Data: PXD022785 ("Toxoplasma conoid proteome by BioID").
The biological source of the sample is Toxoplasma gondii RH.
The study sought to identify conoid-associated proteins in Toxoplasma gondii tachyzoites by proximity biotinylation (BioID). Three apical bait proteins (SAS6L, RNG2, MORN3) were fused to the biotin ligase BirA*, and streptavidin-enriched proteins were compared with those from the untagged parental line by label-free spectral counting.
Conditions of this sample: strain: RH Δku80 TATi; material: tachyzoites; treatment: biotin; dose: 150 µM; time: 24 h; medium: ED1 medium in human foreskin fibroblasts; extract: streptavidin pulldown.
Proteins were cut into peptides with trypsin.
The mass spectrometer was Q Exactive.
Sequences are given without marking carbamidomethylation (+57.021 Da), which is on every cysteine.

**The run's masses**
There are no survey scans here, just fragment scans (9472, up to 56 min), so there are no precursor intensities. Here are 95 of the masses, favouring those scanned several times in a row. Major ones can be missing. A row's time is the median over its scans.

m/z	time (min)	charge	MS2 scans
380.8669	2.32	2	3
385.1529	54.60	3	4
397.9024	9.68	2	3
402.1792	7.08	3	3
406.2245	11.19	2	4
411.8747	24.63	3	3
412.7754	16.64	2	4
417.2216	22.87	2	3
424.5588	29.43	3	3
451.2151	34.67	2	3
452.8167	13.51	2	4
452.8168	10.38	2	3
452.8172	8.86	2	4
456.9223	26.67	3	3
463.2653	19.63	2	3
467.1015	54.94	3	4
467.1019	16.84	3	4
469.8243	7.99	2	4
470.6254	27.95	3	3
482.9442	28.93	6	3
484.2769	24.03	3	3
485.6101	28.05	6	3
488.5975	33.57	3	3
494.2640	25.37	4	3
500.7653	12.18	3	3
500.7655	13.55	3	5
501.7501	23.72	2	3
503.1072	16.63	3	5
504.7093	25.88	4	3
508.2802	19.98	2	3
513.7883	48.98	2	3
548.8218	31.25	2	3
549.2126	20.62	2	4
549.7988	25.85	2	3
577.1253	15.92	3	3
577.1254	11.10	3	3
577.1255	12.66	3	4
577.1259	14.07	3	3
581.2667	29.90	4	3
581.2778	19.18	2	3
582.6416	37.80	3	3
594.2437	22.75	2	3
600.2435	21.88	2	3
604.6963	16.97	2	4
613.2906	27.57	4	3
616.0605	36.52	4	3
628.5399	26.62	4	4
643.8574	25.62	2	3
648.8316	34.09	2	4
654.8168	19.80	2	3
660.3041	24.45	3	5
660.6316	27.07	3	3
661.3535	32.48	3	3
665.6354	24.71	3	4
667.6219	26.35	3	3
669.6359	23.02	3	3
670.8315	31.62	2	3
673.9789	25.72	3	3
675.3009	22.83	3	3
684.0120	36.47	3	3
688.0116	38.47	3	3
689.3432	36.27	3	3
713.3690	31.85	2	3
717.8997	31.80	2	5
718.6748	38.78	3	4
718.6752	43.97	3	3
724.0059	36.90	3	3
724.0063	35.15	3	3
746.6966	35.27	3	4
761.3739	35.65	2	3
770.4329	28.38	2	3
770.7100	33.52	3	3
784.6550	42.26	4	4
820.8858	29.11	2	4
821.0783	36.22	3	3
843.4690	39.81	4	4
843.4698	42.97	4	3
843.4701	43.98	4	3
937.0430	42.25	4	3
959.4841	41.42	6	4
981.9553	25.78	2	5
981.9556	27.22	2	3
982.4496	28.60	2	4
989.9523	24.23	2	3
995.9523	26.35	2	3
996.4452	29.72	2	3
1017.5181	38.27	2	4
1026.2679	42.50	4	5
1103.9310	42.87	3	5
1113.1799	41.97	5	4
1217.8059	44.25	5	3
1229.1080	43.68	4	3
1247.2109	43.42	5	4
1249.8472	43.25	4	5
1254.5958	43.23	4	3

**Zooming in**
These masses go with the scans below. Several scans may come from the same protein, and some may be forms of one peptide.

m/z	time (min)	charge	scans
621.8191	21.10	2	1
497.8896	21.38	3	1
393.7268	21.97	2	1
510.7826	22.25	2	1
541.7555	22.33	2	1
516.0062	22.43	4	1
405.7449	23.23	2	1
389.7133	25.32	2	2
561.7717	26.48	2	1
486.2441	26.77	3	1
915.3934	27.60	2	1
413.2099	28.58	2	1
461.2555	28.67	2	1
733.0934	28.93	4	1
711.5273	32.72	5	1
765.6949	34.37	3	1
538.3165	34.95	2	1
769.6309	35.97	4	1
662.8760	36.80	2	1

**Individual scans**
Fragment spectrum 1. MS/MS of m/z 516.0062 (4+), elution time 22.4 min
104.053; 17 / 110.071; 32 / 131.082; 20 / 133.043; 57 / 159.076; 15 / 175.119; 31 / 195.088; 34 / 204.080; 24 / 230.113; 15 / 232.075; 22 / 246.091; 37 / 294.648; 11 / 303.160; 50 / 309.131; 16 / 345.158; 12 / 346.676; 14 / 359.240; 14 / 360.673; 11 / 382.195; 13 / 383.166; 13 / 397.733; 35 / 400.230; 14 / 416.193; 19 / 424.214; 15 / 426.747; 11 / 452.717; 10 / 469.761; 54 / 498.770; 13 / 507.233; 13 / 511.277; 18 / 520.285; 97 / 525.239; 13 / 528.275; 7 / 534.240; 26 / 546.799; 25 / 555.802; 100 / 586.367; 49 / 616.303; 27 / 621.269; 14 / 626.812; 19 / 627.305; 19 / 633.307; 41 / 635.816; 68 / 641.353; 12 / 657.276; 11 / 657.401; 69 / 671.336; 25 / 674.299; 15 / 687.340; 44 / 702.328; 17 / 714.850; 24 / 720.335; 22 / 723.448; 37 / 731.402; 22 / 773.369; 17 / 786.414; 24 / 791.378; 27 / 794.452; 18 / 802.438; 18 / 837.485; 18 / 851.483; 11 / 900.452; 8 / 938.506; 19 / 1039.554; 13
Matches:
  GPNHGAVSACATSGHAAGVALR (99%)
Protein: Nodulation protein E (BN1205_014190, A0A0F7UNF6)
Peak labels: y(12)++ (555.802), y(11)++ (520.285), y(7)+ (657.401), y(13)++ (635.816), imm(C(cam)) (133.043), y(10)++ (469.761), y(6)+ (586.367), b(7)+ (633.307), y(8)++ (397.733), int(HG) (195.088), imm(H) (110.071), y(1)+ (175.119), b(9)+ (791.378), b(6)+ (534.240), y(12)-H2O++ (546.799), y(14)++ (671.336), y(15)++ (714.850), int(AC-CO) (204.080), int(AC) (232.075), b(8)+ (720.335), int(SA-CO) (131.082), y(13)-NH3++ (627.305), y(10)+ (938.506), y(13)-H2O++ (626.812), y(11)-H2O++ (511.277), y(8)+ (794.452), b(9)-H2O+ (773.369), b(8)-H2O+ (702.328), int(NHG) (309.131), int(SA) (159.076), y(13)+++ (424.214), y(3)+ (359.240), y(11)+ (1039.554), int(TSGH) (383.166), b(8)++ (360.673), y(9)+ (851.483)

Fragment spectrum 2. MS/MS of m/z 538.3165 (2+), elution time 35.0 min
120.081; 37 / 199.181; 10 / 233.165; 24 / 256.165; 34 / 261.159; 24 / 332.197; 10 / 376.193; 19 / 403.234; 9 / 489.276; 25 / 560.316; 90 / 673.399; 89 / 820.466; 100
Matches:
  AAIFLALNSR (99%)
Protein: Rhoptry neck protein RON2 (TGVEG_300100, V4YYL5)
Peak labels: y(7)+ (820.466), y(5)+ (560.316), y(6)+ (673.399), imm(F) (120.081), b(3)+ (256.165), y(4)+ (489.276), int(IF-CO) (233.165), int(IF) (261.159), y(3)+ (376.193), int(AIF) (332.197), b(4)+ (403.234)

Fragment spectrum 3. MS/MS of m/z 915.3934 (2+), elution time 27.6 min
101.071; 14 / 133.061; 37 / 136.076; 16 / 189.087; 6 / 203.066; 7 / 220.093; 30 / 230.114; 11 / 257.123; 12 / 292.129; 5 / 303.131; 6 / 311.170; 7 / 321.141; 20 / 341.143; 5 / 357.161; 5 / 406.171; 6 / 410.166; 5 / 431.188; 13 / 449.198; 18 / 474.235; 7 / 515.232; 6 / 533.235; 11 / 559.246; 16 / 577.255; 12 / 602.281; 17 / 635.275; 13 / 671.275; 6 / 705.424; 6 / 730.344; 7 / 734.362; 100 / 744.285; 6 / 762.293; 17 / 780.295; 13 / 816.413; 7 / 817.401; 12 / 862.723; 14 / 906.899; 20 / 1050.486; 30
Matches:
  VTTCASCPVNYQQTSN (90%)
Protein: Ubiquitin family protein (BN1205_029400, A0A125YLN7)
Peak labels: y(1)+ (133.061), y(9)+ (1050.486), y(2)+ (220.093), y(3)+ (321.141), y(4)+ (449.198), b(7)-H2O+ (762.293), imm(Y) (136.076), y(5)-H2O+ (559.246), imm(Q) (101.071), b(7)+ (780.295), y(4)-H2O+ (431.188), int(QQ) (257.123), y(5)+ (577.255), b(5)+ (533.235), int(QT) (230.114), y(2)-NH3+ (203.066), int(PVNY) (474.235), int(PVN) (311.170), int(NYQ) (406.171), int(TS) (189.087), b(5)-H2O+ (515.232), y(3)-H2O+ (303.131), int(CPV) (357.161), int(YQ) (292.129)

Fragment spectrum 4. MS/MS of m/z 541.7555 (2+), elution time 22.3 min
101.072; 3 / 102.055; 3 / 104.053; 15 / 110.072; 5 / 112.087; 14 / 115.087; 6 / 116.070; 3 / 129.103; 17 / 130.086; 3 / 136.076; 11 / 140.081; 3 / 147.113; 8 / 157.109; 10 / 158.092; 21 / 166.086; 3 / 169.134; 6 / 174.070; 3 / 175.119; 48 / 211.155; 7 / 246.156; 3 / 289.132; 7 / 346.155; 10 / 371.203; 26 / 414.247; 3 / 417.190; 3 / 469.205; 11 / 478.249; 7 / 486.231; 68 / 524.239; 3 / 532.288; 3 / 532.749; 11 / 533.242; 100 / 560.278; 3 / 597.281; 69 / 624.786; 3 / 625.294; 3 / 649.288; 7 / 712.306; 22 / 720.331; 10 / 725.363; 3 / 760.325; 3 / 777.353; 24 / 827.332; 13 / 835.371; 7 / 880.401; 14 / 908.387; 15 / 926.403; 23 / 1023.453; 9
Matches:
  RVDDYAGMR (99%)
Protein: Microtubule associated protein SPM2 (BN1205_033800, A0A125YHY8)
Peak labels: parent-NH3++ (533.242), y(5)+ (597.281), b(4)+ (486.231), y(1)+ (175.119), b(3)+ (371.203), b(7)+ (777.353), y(8)+ (926.403), y(6)+ (712.306), y(1)-NH3+ (158.092), imm(M) (104.053), b(8)+ (908.387), imm(R-NH3) (112.087), a(8)+ (880.401), y(7)+ (827.332), b(4)-NH3+ (469.205), imm(Y) (136.076), parent-H2O++ (532.749), y(1)-H2O+ (157.109), b(6)+ (720.331), y(3)-NH3+ (346.155), b(5)+ (649.288), y(2)-NH3+ (289.132), b(7)-NH3+ (760.325), y(4)-NH3+ (417.190)

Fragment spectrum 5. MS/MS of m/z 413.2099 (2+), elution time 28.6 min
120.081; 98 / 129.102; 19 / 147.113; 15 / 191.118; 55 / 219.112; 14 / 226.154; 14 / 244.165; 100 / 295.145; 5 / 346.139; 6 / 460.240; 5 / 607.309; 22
Matches:
  AFFTDPK (99%)
Protein: Nodulation protein E (BN1205_014190, A0A0F7UNF6)
Peak labels: y(2)+ (244.165), imm(F) (120.081), a(2)+ (191.118), y(5)+ (607.309), y(1)-H2O+ (129.102), y(1)+ (147.113), y(2)-H2O+ (226.154), b(2)+ (219.112), int(FF) (295.145), y(4)+ (460.240)

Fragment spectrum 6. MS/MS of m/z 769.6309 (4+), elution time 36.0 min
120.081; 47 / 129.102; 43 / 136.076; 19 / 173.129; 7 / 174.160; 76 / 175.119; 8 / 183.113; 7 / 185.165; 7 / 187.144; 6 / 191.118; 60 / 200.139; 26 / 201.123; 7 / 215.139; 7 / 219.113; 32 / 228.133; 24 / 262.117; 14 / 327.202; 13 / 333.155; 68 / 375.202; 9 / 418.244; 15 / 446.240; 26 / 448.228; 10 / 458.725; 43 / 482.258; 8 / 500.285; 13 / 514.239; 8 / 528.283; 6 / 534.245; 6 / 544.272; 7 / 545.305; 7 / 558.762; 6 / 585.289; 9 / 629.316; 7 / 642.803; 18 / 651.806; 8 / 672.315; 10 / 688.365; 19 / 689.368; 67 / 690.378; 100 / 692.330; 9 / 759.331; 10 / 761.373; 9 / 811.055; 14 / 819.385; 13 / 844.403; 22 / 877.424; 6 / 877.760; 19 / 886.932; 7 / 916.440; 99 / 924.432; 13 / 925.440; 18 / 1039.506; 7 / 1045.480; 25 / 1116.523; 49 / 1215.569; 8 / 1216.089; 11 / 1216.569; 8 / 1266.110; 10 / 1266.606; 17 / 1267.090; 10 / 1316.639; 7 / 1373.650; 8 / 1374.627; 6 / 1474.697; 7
Matches:
  AFNLVTGYGSGHVGQITGSIAEPFSHSWR (99%)
Protein: Rhoptry neck protein RON2 (TGVEG_300100, V4YYL5)
Peak labels: y(7)+ (916.440), b(3)+ (333.155), a(2)+ (191.118), y(9)+ (1116.523), imm(F) (120.081), y(7)++ (458.725), b(2)+ (219.113), int(NL-CO) (200.139), b(4)+ (446.240), y(8)+ (1045.480), int(NL) (228.133), y(24)+++ (844.403), imm(Y) (136.076), y(25)+++ 13C (877.760), y(24)++ 13C (1266.606), a(4)+ (418.244), int(FN) (262.117), int(NLV) (327.202), y(6)+ (819.385), y(3)+ (448.228), y(24)++ (1266.110), y(5)+ (672.315), y(4)+ (585.289), int(FNL) (375.202), y(23)++ (1215.569), y(1)+ (175.119), y(8)-H2O++ (514.239), y(12)+ (1373.650), int(VT-H2O) (183.113), int(VT-CO) (173.129), y(13)+ (1474.697), int(VT) (201.123), b(5)+ (545.305), y(11)+ (1316.639), y(16)++ (886.932), int(IT) (215.139), y(25)+++ (877.424), int(IT-CO) (187.144), y(9)++ (558.762), b(5)-NH3+ (528.283)

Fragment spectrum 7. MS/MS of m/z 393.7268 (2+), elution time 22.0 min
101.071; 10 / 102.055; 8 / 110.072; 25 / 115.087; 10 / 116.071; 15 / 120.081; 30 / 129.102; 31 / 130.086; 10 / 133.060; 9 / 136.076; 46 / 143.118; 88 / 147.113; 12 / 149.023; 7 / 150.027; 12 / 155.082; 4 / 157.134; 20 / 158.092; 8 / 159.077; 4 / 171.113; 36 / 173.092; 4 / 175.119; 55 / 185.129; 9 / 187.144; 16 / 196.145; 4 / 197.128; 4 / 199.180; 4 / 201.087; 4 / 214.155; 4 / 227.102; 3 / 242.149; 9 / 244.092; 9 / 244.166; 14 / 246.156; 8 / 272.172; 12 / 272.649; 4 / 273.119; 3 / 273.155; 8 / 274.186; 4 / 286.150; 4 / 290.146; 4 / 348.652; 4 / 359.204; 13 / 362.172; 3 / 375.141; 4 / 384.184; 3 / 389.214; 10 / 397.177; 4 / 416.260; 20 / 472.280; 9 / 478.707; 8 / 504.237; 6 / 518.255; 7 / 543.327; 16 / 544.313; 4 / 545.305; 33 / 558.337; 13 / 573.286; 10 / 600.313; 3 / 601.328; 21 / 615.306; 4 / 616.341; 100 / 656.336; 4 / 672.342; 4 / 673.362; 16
Matches:
  AVAELQR (50%)
Peak labels: y(5)+ (616.341), a(2)+ (143.118), y(1)+ (175.119), b(2)+ (171.113), y(4)+ (545.305), y(3)+ (416.260), imm(Q) (101.071), b(3)+ (242.149), imm(E) (102.055), y(1)-NH3+ (158.092), y(4)++ (273.155), y(2)-NH3+ (286.150), int(AE) (201.087), int(AE-CO) (173.092), a(3)+ (214.155)

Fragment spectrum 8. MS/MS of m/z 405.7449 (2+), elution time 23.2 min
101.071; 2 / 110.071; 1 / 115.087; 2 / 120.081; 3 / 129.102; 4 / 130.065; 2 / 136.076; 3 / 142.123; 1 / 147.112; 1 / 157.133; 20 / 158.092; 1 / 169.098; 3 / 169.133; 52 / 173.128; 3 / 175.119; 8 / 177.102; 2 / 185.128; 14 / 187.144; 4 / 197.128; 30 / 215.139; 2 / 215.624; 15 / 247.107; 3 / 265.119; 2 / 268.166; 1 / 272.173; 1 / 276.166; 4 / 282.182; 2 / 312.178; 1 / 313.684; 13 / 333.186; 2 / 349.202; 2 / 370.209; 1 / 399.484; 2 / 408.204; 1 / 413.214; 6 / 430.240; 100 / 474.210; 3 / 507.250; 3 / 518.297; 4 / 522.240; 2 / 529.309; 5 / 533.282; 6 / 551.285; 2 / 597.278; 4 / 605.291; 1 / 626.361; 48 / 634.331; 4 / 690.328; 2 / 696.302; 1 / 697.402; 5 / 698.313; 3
Matches:
  IAPVPGTR (99%)
Protein: Ubiquitin family protein (BN1205_029400, A0A125YLN7)
Peak labels: y(4)+ (430.240), int(PV-CO) (169.133), y(6)+ (626.361), int(PV) (197.128), a(2)+ (157.133), y(4)++ (215.624), b(2)+ (185.128), y(6)++ (313.684), y(1)+ (175.119), y(4)-NH3+ (413.214), y(5)+ (529.309), y(7)+ (697.402), y(2)+ (276.166), int(AP) (169.098), y(7)++ (349.202), y(3)+ (333.186), b(3)+ (282.182), int(APV) (268.166), y(1)-NH3+ (158.092)

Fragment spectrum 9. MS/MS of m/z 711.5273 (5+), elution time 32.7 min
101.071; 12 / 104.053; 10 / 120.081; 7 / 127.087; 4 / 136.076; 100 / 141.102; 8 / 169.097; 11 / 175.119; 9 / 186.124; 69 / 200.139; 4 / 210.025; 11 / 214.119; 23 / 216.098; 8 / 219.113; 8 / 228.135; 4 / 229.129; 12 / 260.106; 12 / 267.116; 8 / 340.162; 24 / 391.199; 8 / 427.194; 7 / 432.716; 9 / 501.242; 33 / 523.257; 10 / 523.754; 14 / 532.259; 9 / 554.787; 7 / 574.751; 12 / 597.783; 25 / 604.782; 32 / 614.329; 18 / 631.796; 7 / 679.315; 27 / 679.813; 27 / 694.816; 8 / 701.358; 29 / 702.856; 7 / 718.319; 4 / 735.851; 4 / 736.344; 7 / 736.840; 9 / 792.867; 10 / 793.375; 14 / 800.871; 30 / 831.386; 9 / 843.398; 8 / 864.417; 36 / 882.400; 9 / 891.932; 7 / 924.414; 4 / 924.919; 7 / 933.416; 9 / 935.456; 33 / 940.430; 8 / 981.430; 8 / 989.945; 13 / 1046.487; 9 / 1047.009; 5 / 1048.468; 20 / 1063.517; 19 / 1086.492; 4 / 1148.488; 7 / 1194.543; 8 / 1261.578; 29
Matches: unknown

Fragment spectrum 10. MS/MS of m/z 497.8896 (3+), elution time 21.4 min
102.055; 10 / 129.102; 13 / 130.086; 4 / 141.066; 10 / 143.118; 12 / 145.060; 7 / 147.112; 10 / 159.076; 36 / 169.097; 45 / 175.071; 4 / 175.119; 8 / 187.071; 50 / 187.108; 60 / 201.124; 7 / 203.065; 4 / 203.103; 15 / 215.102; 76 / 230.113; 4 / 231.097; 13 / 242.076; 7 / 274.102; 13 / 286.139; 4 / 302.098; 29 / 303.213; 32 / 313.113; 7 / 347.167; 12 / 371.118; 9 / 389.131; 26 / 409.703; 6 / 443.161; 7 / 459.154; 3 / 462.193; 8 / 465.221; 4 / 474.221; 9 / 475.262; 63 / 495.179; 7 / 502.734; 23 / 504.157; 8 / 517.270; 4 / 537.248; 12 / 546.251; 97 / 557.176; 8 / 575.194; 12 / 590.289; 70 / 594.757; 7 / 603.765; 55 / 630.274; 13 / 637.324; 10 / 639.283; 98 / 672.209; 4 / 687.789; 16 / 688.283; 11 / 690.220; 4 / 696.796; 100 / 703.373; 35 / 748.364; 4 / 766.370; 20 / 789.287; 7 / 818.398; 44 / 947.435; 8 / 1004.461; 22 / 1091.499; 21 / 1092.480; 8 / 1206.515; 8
Matches:
  VDADSGEDIDGDRK (99%)
Protein: Nuclear cap-binding protein subunit 2 (BN1205_083320, B9PTP7)
Peak labels: y(13)++ (696.796), y(12)++ (639.283), y(10)++ (546.251), b(2)+ (215.102), y(5)+ (590.289), y(4)+ (475.262), a(2)+ (187.108), y(11)++ (603.765), int(DA) (187.071), y(7)+ (818.398), int(DA-CO) (159.076), y(6)+ (703.373), y(2)+ (303.213), int(DAD) (302.098), int(DADS) (389.131), y(9)++ (502.734), y(9)+ (1004.461), y(10)+ (1091.499), y(13)-H2O++ (687.789), y(1)-H2O+ (129.102), int(ADS) (274.102), y(12)-H2O++ (630.274), y(10)-H2O++ (537.248), y(13)-NH3++ (688.283), y(1)+ (147.112), imm(E) (102.055), y(8)++ (474.221), y(8)+ (947.435), y(11)+ (1206.515), y(11)-H2O++ (594.757), int(SG) (145.060), b(8)+ (789.287), y(7)++ (409.703), int(DS) (203.065), b(3)+ (286.139), y(8)-H2O++ (465.221), int(DS-CO) (175.071), y(1)-NH3+ (130.086)

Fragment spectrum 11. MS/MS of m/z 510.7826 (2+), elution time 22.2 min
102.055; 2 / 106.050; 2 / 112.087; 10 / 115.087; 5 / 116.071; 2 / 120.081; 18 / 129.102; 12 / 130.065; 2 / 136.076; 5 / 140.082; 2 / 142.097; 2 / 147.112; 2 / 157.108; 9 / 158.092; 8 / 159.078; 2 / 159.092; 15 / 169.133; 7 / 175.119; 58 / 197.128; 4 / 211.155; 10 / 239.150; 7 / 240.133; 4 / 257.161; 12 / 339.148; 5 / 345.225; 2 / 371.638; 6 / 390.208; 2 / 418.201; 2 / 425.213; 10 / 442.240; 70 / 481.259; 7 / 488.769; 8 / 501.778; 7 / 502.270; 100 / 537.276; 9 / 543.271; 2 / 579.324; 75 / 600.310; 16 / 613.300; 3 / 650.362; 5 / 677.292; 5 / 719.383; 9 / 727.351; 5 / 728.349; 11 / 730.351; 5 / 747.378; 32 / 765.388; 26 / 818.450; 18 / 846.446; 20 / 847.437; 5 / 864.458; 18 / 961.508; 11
Matches:
  RVADASVFR (65%)
  RVADASFVR (35%)
Protein: AP2 domain transcription factor AP2VIII-7 (BN1205_016020, V5BMQ4), if the peptide is right
Peak labels for the first candidate: parent-NH3++ (502.270), y(5)+ (579.324), b(4)+ (442.240), y(1)+ (175.119), y(7)-H2O+ (747.378), y(7)+ (765.388), b(8)+ (846.446), a(8)+ (818.450), imm(F) (120.081), y(8)+ (864.458), b(6)+ (600.310), imm(R-NH3) (112.087), b(4)-NH3+ (425.213), y(1)-H2O+ (157.108), y(1)-NH3+ (158.092), parent-H2O++ (501.778), b(2)-NH3+ (239.150), y(8)-NH3+ (847.437), int(AS) (159.078)

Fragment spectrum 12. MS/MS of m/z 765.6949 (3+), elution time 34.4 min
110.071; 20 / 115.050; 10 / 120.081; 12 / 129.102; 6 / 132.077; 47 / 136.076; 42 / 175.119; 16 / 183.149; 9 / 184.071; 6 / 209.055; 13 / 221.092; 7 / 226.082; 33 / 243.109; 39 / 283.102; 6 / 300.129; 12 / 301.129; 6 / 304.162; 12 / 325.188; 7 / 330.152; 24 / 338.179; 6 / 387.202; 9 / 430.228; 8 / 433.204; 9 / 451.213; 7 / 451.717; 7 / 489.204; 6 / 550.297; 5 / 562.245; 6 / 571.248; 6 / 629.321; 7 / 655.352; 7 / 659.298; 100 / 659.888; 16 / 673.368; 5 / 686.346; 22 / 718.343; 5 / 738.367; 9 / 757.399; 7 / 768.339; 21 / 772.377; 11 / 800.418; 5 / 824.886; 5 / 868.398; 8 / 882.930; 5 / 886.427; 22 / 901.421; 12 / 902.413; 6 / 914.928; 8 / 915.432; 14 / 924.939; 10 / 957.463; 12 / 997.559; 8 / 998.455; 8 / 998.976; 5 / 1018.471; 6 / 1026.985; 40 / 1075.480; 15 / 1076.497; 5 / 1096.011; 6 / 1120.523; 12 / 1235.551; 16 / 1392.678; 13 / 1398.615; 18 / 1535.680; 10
Matches:
  NQGFLSIHYDYANLPEEER (99%)
Protein: Rhoptry neck protein RON2 (TGVEG_300100, V4YYL5)
Peak labels: y(5)+ (659.298), imm(Y) (136.076), y(17)++ (1026.985), b(2)+ (243.109), b(2)-NH3+ (226.082), y(5)++ (330.152), y(7)+ (886.427), y(12)++ (768.339), imm(H) (110.071), y(11)+ (1398.615), y(10)+ (1235.551), y(1)+ (175.119), y(2)+ (304.162), imm(F) (120.081), b(3)+ (300.129), y(8)+ (957.463), y(9)+ (1120.523), y(6)+ (772.377), y(12)+ (1535.680), y(15)++ (924.939), y(3)+ (433.204), y(14)++ (868.398), int(NLP) (325.188), y(17)-NH3++ (1018.471), int(SIH) (338.179), b(3)-NH3+ (283.102), int(HY) (301.129), y(4)+ (562.245), y(13)++ (824.886)

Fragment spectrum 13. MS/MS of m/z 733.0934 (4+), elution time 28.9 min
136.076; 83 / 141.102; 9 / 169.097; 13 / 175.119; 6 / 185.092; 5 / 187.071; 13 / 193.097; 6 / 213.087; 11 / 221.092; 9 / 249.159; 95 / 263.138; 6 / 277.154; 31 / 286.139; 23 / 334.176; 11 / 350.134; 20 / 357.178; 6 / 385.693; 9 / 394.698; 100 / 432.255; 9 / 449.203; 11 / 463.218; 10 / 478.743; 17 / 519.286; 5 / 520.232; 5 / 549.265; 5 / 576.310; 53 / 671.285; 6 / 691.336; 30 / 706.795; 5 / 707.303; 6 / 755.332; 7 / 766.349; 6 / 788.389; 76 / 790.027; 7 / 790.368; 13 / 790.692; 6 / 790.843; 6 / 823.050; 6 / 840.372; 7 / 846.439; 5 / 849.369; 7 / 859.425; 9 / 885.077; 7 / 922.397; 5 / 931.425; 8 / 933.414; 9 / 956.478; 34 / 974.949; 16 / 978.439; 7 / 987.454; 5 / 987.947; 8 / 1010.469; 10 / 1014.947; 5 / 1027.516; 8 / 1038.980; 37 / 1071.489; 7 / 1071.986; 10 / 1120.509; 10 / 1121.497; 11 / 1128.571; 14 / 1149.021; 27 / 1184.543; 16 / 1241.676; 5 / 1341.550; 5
Matches:
  IYGEVAGYGASCDAHHITAPAPDGSGLSR (99%)
Protein: Nodulation protein E (BN1205_014190, A0A0F7UNF6)
Peak labels: y(8)++ (394.698), a(2)+ (249.159), imm(Y) (136.076), y(8)+ (788.389), y(6)+ (576.310), y(21)++ (1038.980), y(10)+ (956.478), b(2)+ (277.154), y(7)+ (691.336), y(23)++ (1149.021), int(GEV) (286.139), int(YGE) (350.134), y(10)++ (478.743), y(19)++ (974.949), y(24)++ (1184.543), y(12)+ (1128.571), y(24)+++ 13C (790.368), int(GE) (187.071), int(AP) (169.097), b(3)+ (334.176), int(YGEV) (449.203), int(PD) (213.087), b(4)+ (463.218), y(22)++ (1120.509), b(21)++ 13C (1071.986), y(20)++ (1010.469), y(9)+ (859.425), int(AP-CO) (141.102), y(8)-H2O++ (385.693), y(4)+ (432.255), int(YG) (221.092), y(18)++ (931.425), y(11)+ (1027.516), y(24)+++ (790.027), b(19)-H2O++ (978.439), b(21)++ (1071.489), y(27)+++ (885.077), int(GEVA) (357.178), y(23)+++ (766.349), y(25)+++ (823.050), int(YG-CO) (193.097), y(1)+ (175.119), y(5)+ (519.286), int(PD-CO) (185.092)

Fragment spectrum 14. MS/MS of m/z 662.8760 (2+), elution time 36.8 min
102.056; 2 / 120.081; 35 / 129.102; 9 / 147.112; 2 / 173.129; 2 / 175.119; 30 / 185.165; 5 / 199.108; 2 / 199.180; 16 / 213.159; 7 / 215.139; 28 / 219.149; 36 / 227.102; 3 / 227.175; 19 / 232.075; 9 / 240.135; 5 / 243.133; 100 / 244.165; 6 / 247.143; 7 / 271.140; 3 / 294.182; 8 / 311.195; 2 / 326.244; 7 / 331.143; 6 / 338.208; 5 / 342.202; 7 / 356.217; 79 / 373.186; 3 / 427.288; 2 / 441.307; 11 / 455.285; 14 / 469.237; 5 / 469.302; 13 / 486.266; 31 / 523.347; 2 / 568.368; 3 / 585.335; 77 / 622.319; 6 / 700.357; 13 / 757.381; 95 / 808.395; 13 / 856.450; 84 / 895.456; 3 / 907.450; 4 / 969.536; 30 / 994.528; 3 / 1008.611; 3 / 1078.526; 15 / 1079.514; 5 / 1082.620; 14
Matches:
  LELLVGDVPVDR (99%)
Protein: Ubiquitin family protein (BN1205_029400, A0A125YLN7)
Peak labels: b(2)+ (243.133), y(7)+ (757.381), y(8)+ (856.450), b(3)+ (356.217), y(5)+ (585.335), y(4)+ (486.266), y(1)+ (175.119), y(9)+ (969.536), a(2)+ (215.139), int(LL) (227.175), int(LL-CO) (199.180), int(ELLV) (455.285), y(10)+ (1082.620), b(4)+ (469.302), y(6)+ (700.357), a(4)+ (441.307), int(LV) (213.159), int(LLV) (326.244), y(4)-NH3+ (469.237), int(LV-CO) (185.165), b(3)-H2O+ (338.208), b(5)+ (568.368), imm(E) (102.056)

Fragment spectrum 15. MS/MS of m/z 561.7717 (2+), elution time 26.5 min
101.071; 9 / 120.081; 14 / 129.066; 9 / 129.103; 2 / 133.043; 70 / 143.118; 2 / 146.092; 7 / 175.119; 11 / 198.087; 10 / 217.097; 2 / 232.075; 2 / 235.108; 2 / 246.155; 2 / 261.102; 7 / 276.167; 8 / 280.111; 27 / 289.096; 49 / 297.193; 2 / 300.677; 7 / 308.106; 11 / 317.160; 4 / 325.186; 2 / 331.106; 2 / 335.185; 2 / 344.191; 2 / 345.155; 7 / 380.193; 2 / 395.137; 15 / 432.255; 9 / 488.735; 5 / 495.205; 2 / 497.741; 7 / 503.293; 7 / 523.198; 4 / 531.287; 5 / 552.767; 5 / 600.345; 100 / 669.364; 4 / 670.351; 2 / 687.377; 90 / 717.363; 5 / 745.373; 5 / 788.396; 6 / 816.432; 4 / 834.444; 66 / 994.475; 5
Matches:
  GACFSPAGVTR (99%)
Protein: Microtubule associated protein SPM2 (BN1205_033800, A0A125YHY8)
Peak labels: y(6)+ (600.345), y(7)+ (687.377), imm(C(cam)) (133.043), y(8)+ (834.444), b(3)+ (289.096), int(CF-CO) (280.111), int(CFS) (395.137), imm(F) (120.081), y(1)+ (175.119), int(CF) (308.106), a(2)+ (101.071), b(2)+ (129.066), y(4)+ (432.255), y(2)+ (276.167), y(5)+ (503.293), y(6)++ (300.677), a(3)+ (261.102), y(9)++ (497.741), y(9)+ (994.475), y(9)-H2O++ (488.735), parent-H2O++ (552.767), y(8)-H2O+ (816.432), y(7)-H2O+ (669.364), b(5)+ (523.198), y(7)++ (344.191), int(PAGV) (325.186), y(7)-NH3+ (670.351), int(FS) (235.108), int(AC) (232.075), int(FS-H2O) (217.097), y(7)-H2O++ (335.185)

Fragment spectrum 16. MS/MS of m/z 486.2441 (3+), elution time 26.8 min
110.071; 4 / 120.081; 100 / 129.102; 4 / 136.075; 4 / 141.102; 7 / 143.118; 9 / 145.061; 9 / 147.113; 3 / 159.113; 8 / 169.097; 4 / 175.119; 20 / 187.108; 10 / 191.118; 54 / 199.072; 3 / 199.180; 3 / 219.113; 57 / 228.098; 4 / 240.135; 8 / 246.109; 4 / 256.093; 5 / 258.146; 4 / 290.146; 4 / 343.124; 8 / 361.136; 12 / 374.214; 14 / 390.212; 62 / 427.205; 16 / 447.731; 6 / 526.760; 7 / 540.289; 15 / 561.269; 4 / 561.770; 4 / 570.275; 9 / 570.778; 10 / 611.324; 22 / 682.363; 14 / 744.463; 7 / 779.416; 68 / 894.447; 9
Matches:
  FAVSGTDPAALHDR (99%)
Protein: Rhoptry neck protein RON2 (TGVEG_300100, V4YYL5)
Peak labels: imm(F) (120.081), y(7)+ (779.416), y(7)++ (390.212), b(2)+ (219.113), a(2)+ (191.118), y(5)+ (611.324), y(1)+ (175.119), y(3)+ (427.205), y(4)+ (540.289), y(6)+ (682.363), int(SGTD) (361.136), int(VS) (187.108), y(11)++ 13C (570.778), y(11)++ (570.275), int(SG) (145.061), y(8)+ (894.447), int(PAA) (240.135), int(VS-CO) (159.113), y(10)++ (526.760), int(PA-CO) (141.102), int(AVS) (258.146), y(2)+ (290.146), y(11)-H2O++ 13C (561.770), int(SGT-H2O) (228.098), y(11)-H2O++ (561.269), int(PA) (169.097), int(SGT) (246.109), imm(H) (110.071)

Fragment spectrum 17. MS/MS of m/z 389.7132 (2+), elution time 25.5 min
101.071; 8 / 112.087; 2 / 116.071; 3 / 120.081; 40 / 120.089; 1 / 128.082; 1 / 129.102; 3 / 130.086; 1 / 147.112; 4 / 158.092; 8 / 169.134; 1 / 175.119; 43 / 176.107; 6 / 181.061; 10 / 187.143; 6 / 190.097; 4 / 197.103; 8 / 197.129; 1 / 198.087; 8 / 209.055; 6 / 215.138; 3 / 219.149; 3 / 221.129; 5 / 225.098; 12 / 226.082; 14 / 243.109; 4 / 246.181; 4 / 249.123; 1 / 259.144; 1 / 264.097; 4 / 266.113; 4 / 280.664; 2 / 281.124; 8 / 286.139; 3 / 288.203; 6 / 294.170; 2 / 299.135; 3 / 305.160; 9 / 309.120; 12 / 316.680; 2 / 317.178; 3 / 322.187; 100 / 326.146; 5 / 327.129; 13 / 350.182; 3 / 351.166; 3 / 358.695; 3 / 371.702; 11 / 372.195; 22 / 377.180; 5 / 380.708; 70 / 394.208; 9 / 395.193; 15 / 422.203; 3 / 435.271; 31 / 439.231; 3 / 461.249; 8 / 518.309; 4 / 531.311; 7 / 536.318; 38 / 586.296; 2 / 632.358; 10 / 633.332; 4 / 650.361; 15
Matches:
  NAGTFLR (45%)
Protein: Uncharacterized protein (TGVEG_231996, A0A125YNI3), if the peptide is right
Peak labels: parent-H2O++ (380.708), y(1)+ (175.119), imm(F) (120.081), y(4)+ (536.318), y(3)+ (435.271), b(3)-NH3+ (226.082), b(4)-NH3+ (327.129), b(3)-H2O+ (225.098), a(2)+ (158.092), y(2)+ (288.203), b(4)-H2O+ (326.146), int(TF-CO) (221.129), int(AGTF) (377.180), y(4)-H2O+ (518.309), b(3)+ (243.109), imm(R-NH3) (112.087), b(6)-H2O+ (586.296), int(TF) (249.123)

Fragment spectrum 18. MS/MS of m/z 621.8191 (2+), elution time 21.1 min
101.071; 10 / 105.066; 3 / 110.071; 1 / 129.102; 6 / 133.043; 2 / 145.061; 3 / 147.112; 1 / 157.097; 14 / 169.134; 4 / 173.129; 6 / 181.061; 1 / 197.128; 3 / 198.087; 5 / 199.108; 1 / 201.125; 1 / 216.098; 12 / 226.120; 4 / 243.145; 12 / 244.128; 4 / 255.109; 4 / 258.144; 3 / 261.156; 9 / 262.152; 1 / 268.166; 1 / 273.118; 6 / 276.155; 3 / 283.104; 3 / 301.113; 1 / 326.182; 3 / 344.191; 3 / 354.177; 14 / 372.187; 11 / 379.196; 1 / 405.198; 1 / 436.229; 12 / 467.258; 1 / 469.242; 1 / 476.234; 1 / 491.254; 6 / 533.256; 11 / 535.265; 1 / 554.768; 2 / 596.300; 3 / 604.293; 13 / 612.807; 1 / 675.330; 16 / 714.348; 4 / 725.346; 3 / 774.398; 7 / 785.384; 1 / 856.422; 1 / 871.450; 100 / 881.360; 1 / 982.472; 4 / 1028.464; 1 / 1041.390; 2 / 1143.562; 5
Matches:
  VGSQPVAAGAEEK (99%)
Protein: P-type sodium-transporting ATPase4 (ATP4, B9QMJ0)
Peak labels: y(9)+ (871.450), y(7)+ (675.330), b(2)+ (157.097), b(4)-H2O+ (354.177), y(6)+ (604.293), int(SQ) (216.098), y(9)++ (436.229), y(5)+ (533.256), b(4)+ (372.187), imm(Q) (101.071), y(8)+ (774.398), y(10)-H2O++ (491.254), int(GSQ) (273.118), a(2)+ (129.102), y(12)+ (1143.562), int(SQ-H2O) (198.087), b(3)-H2O+ (226.120), b(3)+ (244.128), int(PV-CO) (169.134), int(GSQ-H2O) (255.109), a(4)+ (344.191), y(2)+ (276.155), int(PV) (197.128), y(2)-H2O+ (258.144), int(GS) (145.061), int(PVA) (268.166), int(PVAAGA) (467.258), y(4)+ (476.234), y(1)+ (147.112), b(5)+ (469.242), y(11)-NH3++ (535.265), y(3)+ (405.198)

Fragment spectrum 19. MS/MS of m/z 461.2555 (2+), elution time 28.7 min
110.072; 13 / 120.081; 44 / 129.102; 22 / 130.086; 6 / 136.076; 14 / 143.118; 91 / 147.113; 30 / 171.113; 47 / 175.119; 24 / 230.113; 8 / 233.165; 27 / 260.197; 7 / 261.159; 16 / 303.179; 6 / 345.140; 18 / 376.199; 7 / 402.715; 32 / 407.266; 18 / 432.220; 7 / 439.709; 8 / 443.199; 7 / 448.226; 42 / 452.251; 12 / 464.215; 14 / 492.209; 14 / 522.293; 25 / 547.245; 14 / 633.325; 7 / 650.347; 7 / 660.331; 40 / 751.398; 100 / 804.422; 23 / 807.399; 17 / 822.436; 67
Matches:
  VATQDFLK (99%)
Protein: Rhoptry neck protein RON2 (TGVEG_300100, V4YYL5)
Peak labels: y(6)+ (751.398), a(2)+ (143.118), y(7)+ (822.436), b(2)+ (171.113), imm(F) (120.081), y(7)-H2O++ (402.715), y(1)+ (147.113), int(FL-CO) (233.165), y(4)+ (522.293), y(7)-H2O+ (804.422), y(1)-H2O+ (129.102), int(TQD) (345.140), y(3)+ (407.266), int(FL) (261.159), int(TQDF) (492.209), parent-H2O++ (452.251), int(TQ) (230.113), y(5)+ (650.347), y(5)-NH3+ (633.325), y(2)+ (260.197), y(6)++ (376.199), y(1)-NH3+ (130.086)

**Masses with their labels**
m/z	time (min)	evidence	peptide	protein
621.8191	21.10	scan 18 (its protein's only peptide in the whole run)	VGSQPVAAGAEEK	ATP4 (rests on one peptide)
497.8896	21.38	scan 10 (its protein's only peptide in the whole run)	VDADSGEDIDGDRK	Nuclear cap-binding protein subunit 2 (B9PTP7) (rests on one peptide)
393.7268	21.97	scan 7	AVAELQR (uncertain)	-
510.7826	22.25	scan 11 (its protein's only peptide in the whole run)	RVADASVFR (uncertain)	AP2 domain transcription factor AP2VIII-7 (V5BMQ4), if the peptide is right (rests on one peptide)
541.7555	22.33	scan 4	RVDDYAGMR	Microtubule associated protein SPM2 (A0A125YHY8)
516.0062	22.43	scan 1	GPNHGAVSACATSGHAAGVALR	Nodulation protein E (A0A0F7UNF6)
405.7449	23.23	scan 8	IAPVPGTR	Ubiquitin family protein (A0A125YLN7)
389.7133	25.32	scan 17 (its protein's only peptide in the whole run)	NAGTFLR (only a guess)	Uncharacterized protein (A0A125YNI3), if the peptide is right (rests on one peptide)
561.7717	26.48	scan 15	GACFSPAGVTR	Microtubule associated protein SPM2 (A0A125YHY8)
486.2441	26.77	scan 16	FAVSGTDPAALHDR	Rhoptry neck protein RON2 (V4YYL5)
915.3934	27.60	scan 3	VTTCASCPVNYQQTSN	Ubiquitin family protein (A0A125YLN7)
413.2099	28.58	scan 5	AFFTDPK	Nodulation protein E (A0A0F7UNF6)
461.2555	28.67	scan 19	VATQDFLK	Rhoptry neck protein RON2 (V4YYL5)
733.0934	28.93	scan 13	IYGEVAGYGASCDAHHITAPAPDGSGLSR	Nodulation protein E (A0A0F7UNF6)
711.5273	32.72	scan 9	unknown	-
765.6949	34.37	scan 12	NQGFLSIHYDYANLPEEER	Rhoptry neck protein RON2 (V4YYL5)
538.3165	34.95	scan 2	AAIFLALNSR	Rhoptry neck protein RON2 (V4YYL5)
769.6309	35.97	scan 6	AFNLVTGYGSGHVGQITGSIAEPFSHSWR	Rhoptry neck protein RON2 (V4YYL5)
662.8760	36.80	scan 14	LELLVGDVPVDR	Ubiquitin family protein (A0A125YLN7)

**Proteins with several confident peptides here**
- Scans 1, 5 and 13: 3 peptides of Nodulation protein E (BN1205_014190, A0A0F7UNF6). These scans cover residues 187-193, 284-305 and 385-413 of its 551 residues.
- Scans 2, 6, 12, 16 and 19: 5 peptides of Rhoptry neck protein RON2 (TGVEG_300100, V4YYL5). These scans cover residues 571-599, 704-713, 781-794, 1118-1136 and 1338-1345 of its 1479 residues.
- Scans 3, 8 and 14: 3 peptides of Ubiquitin family protein (BN1205_029400, A0A125YLN7). These scans cover residues 150-157, 183-194 and 418-433 of its 433 residues.
- Scans 4 and 15: 2 peptides of Microtubule associated protein SPM2 (BN1205_033800, A0A125YHY8). These scans cover residues 28-38 and 114-122 of its 357 residues.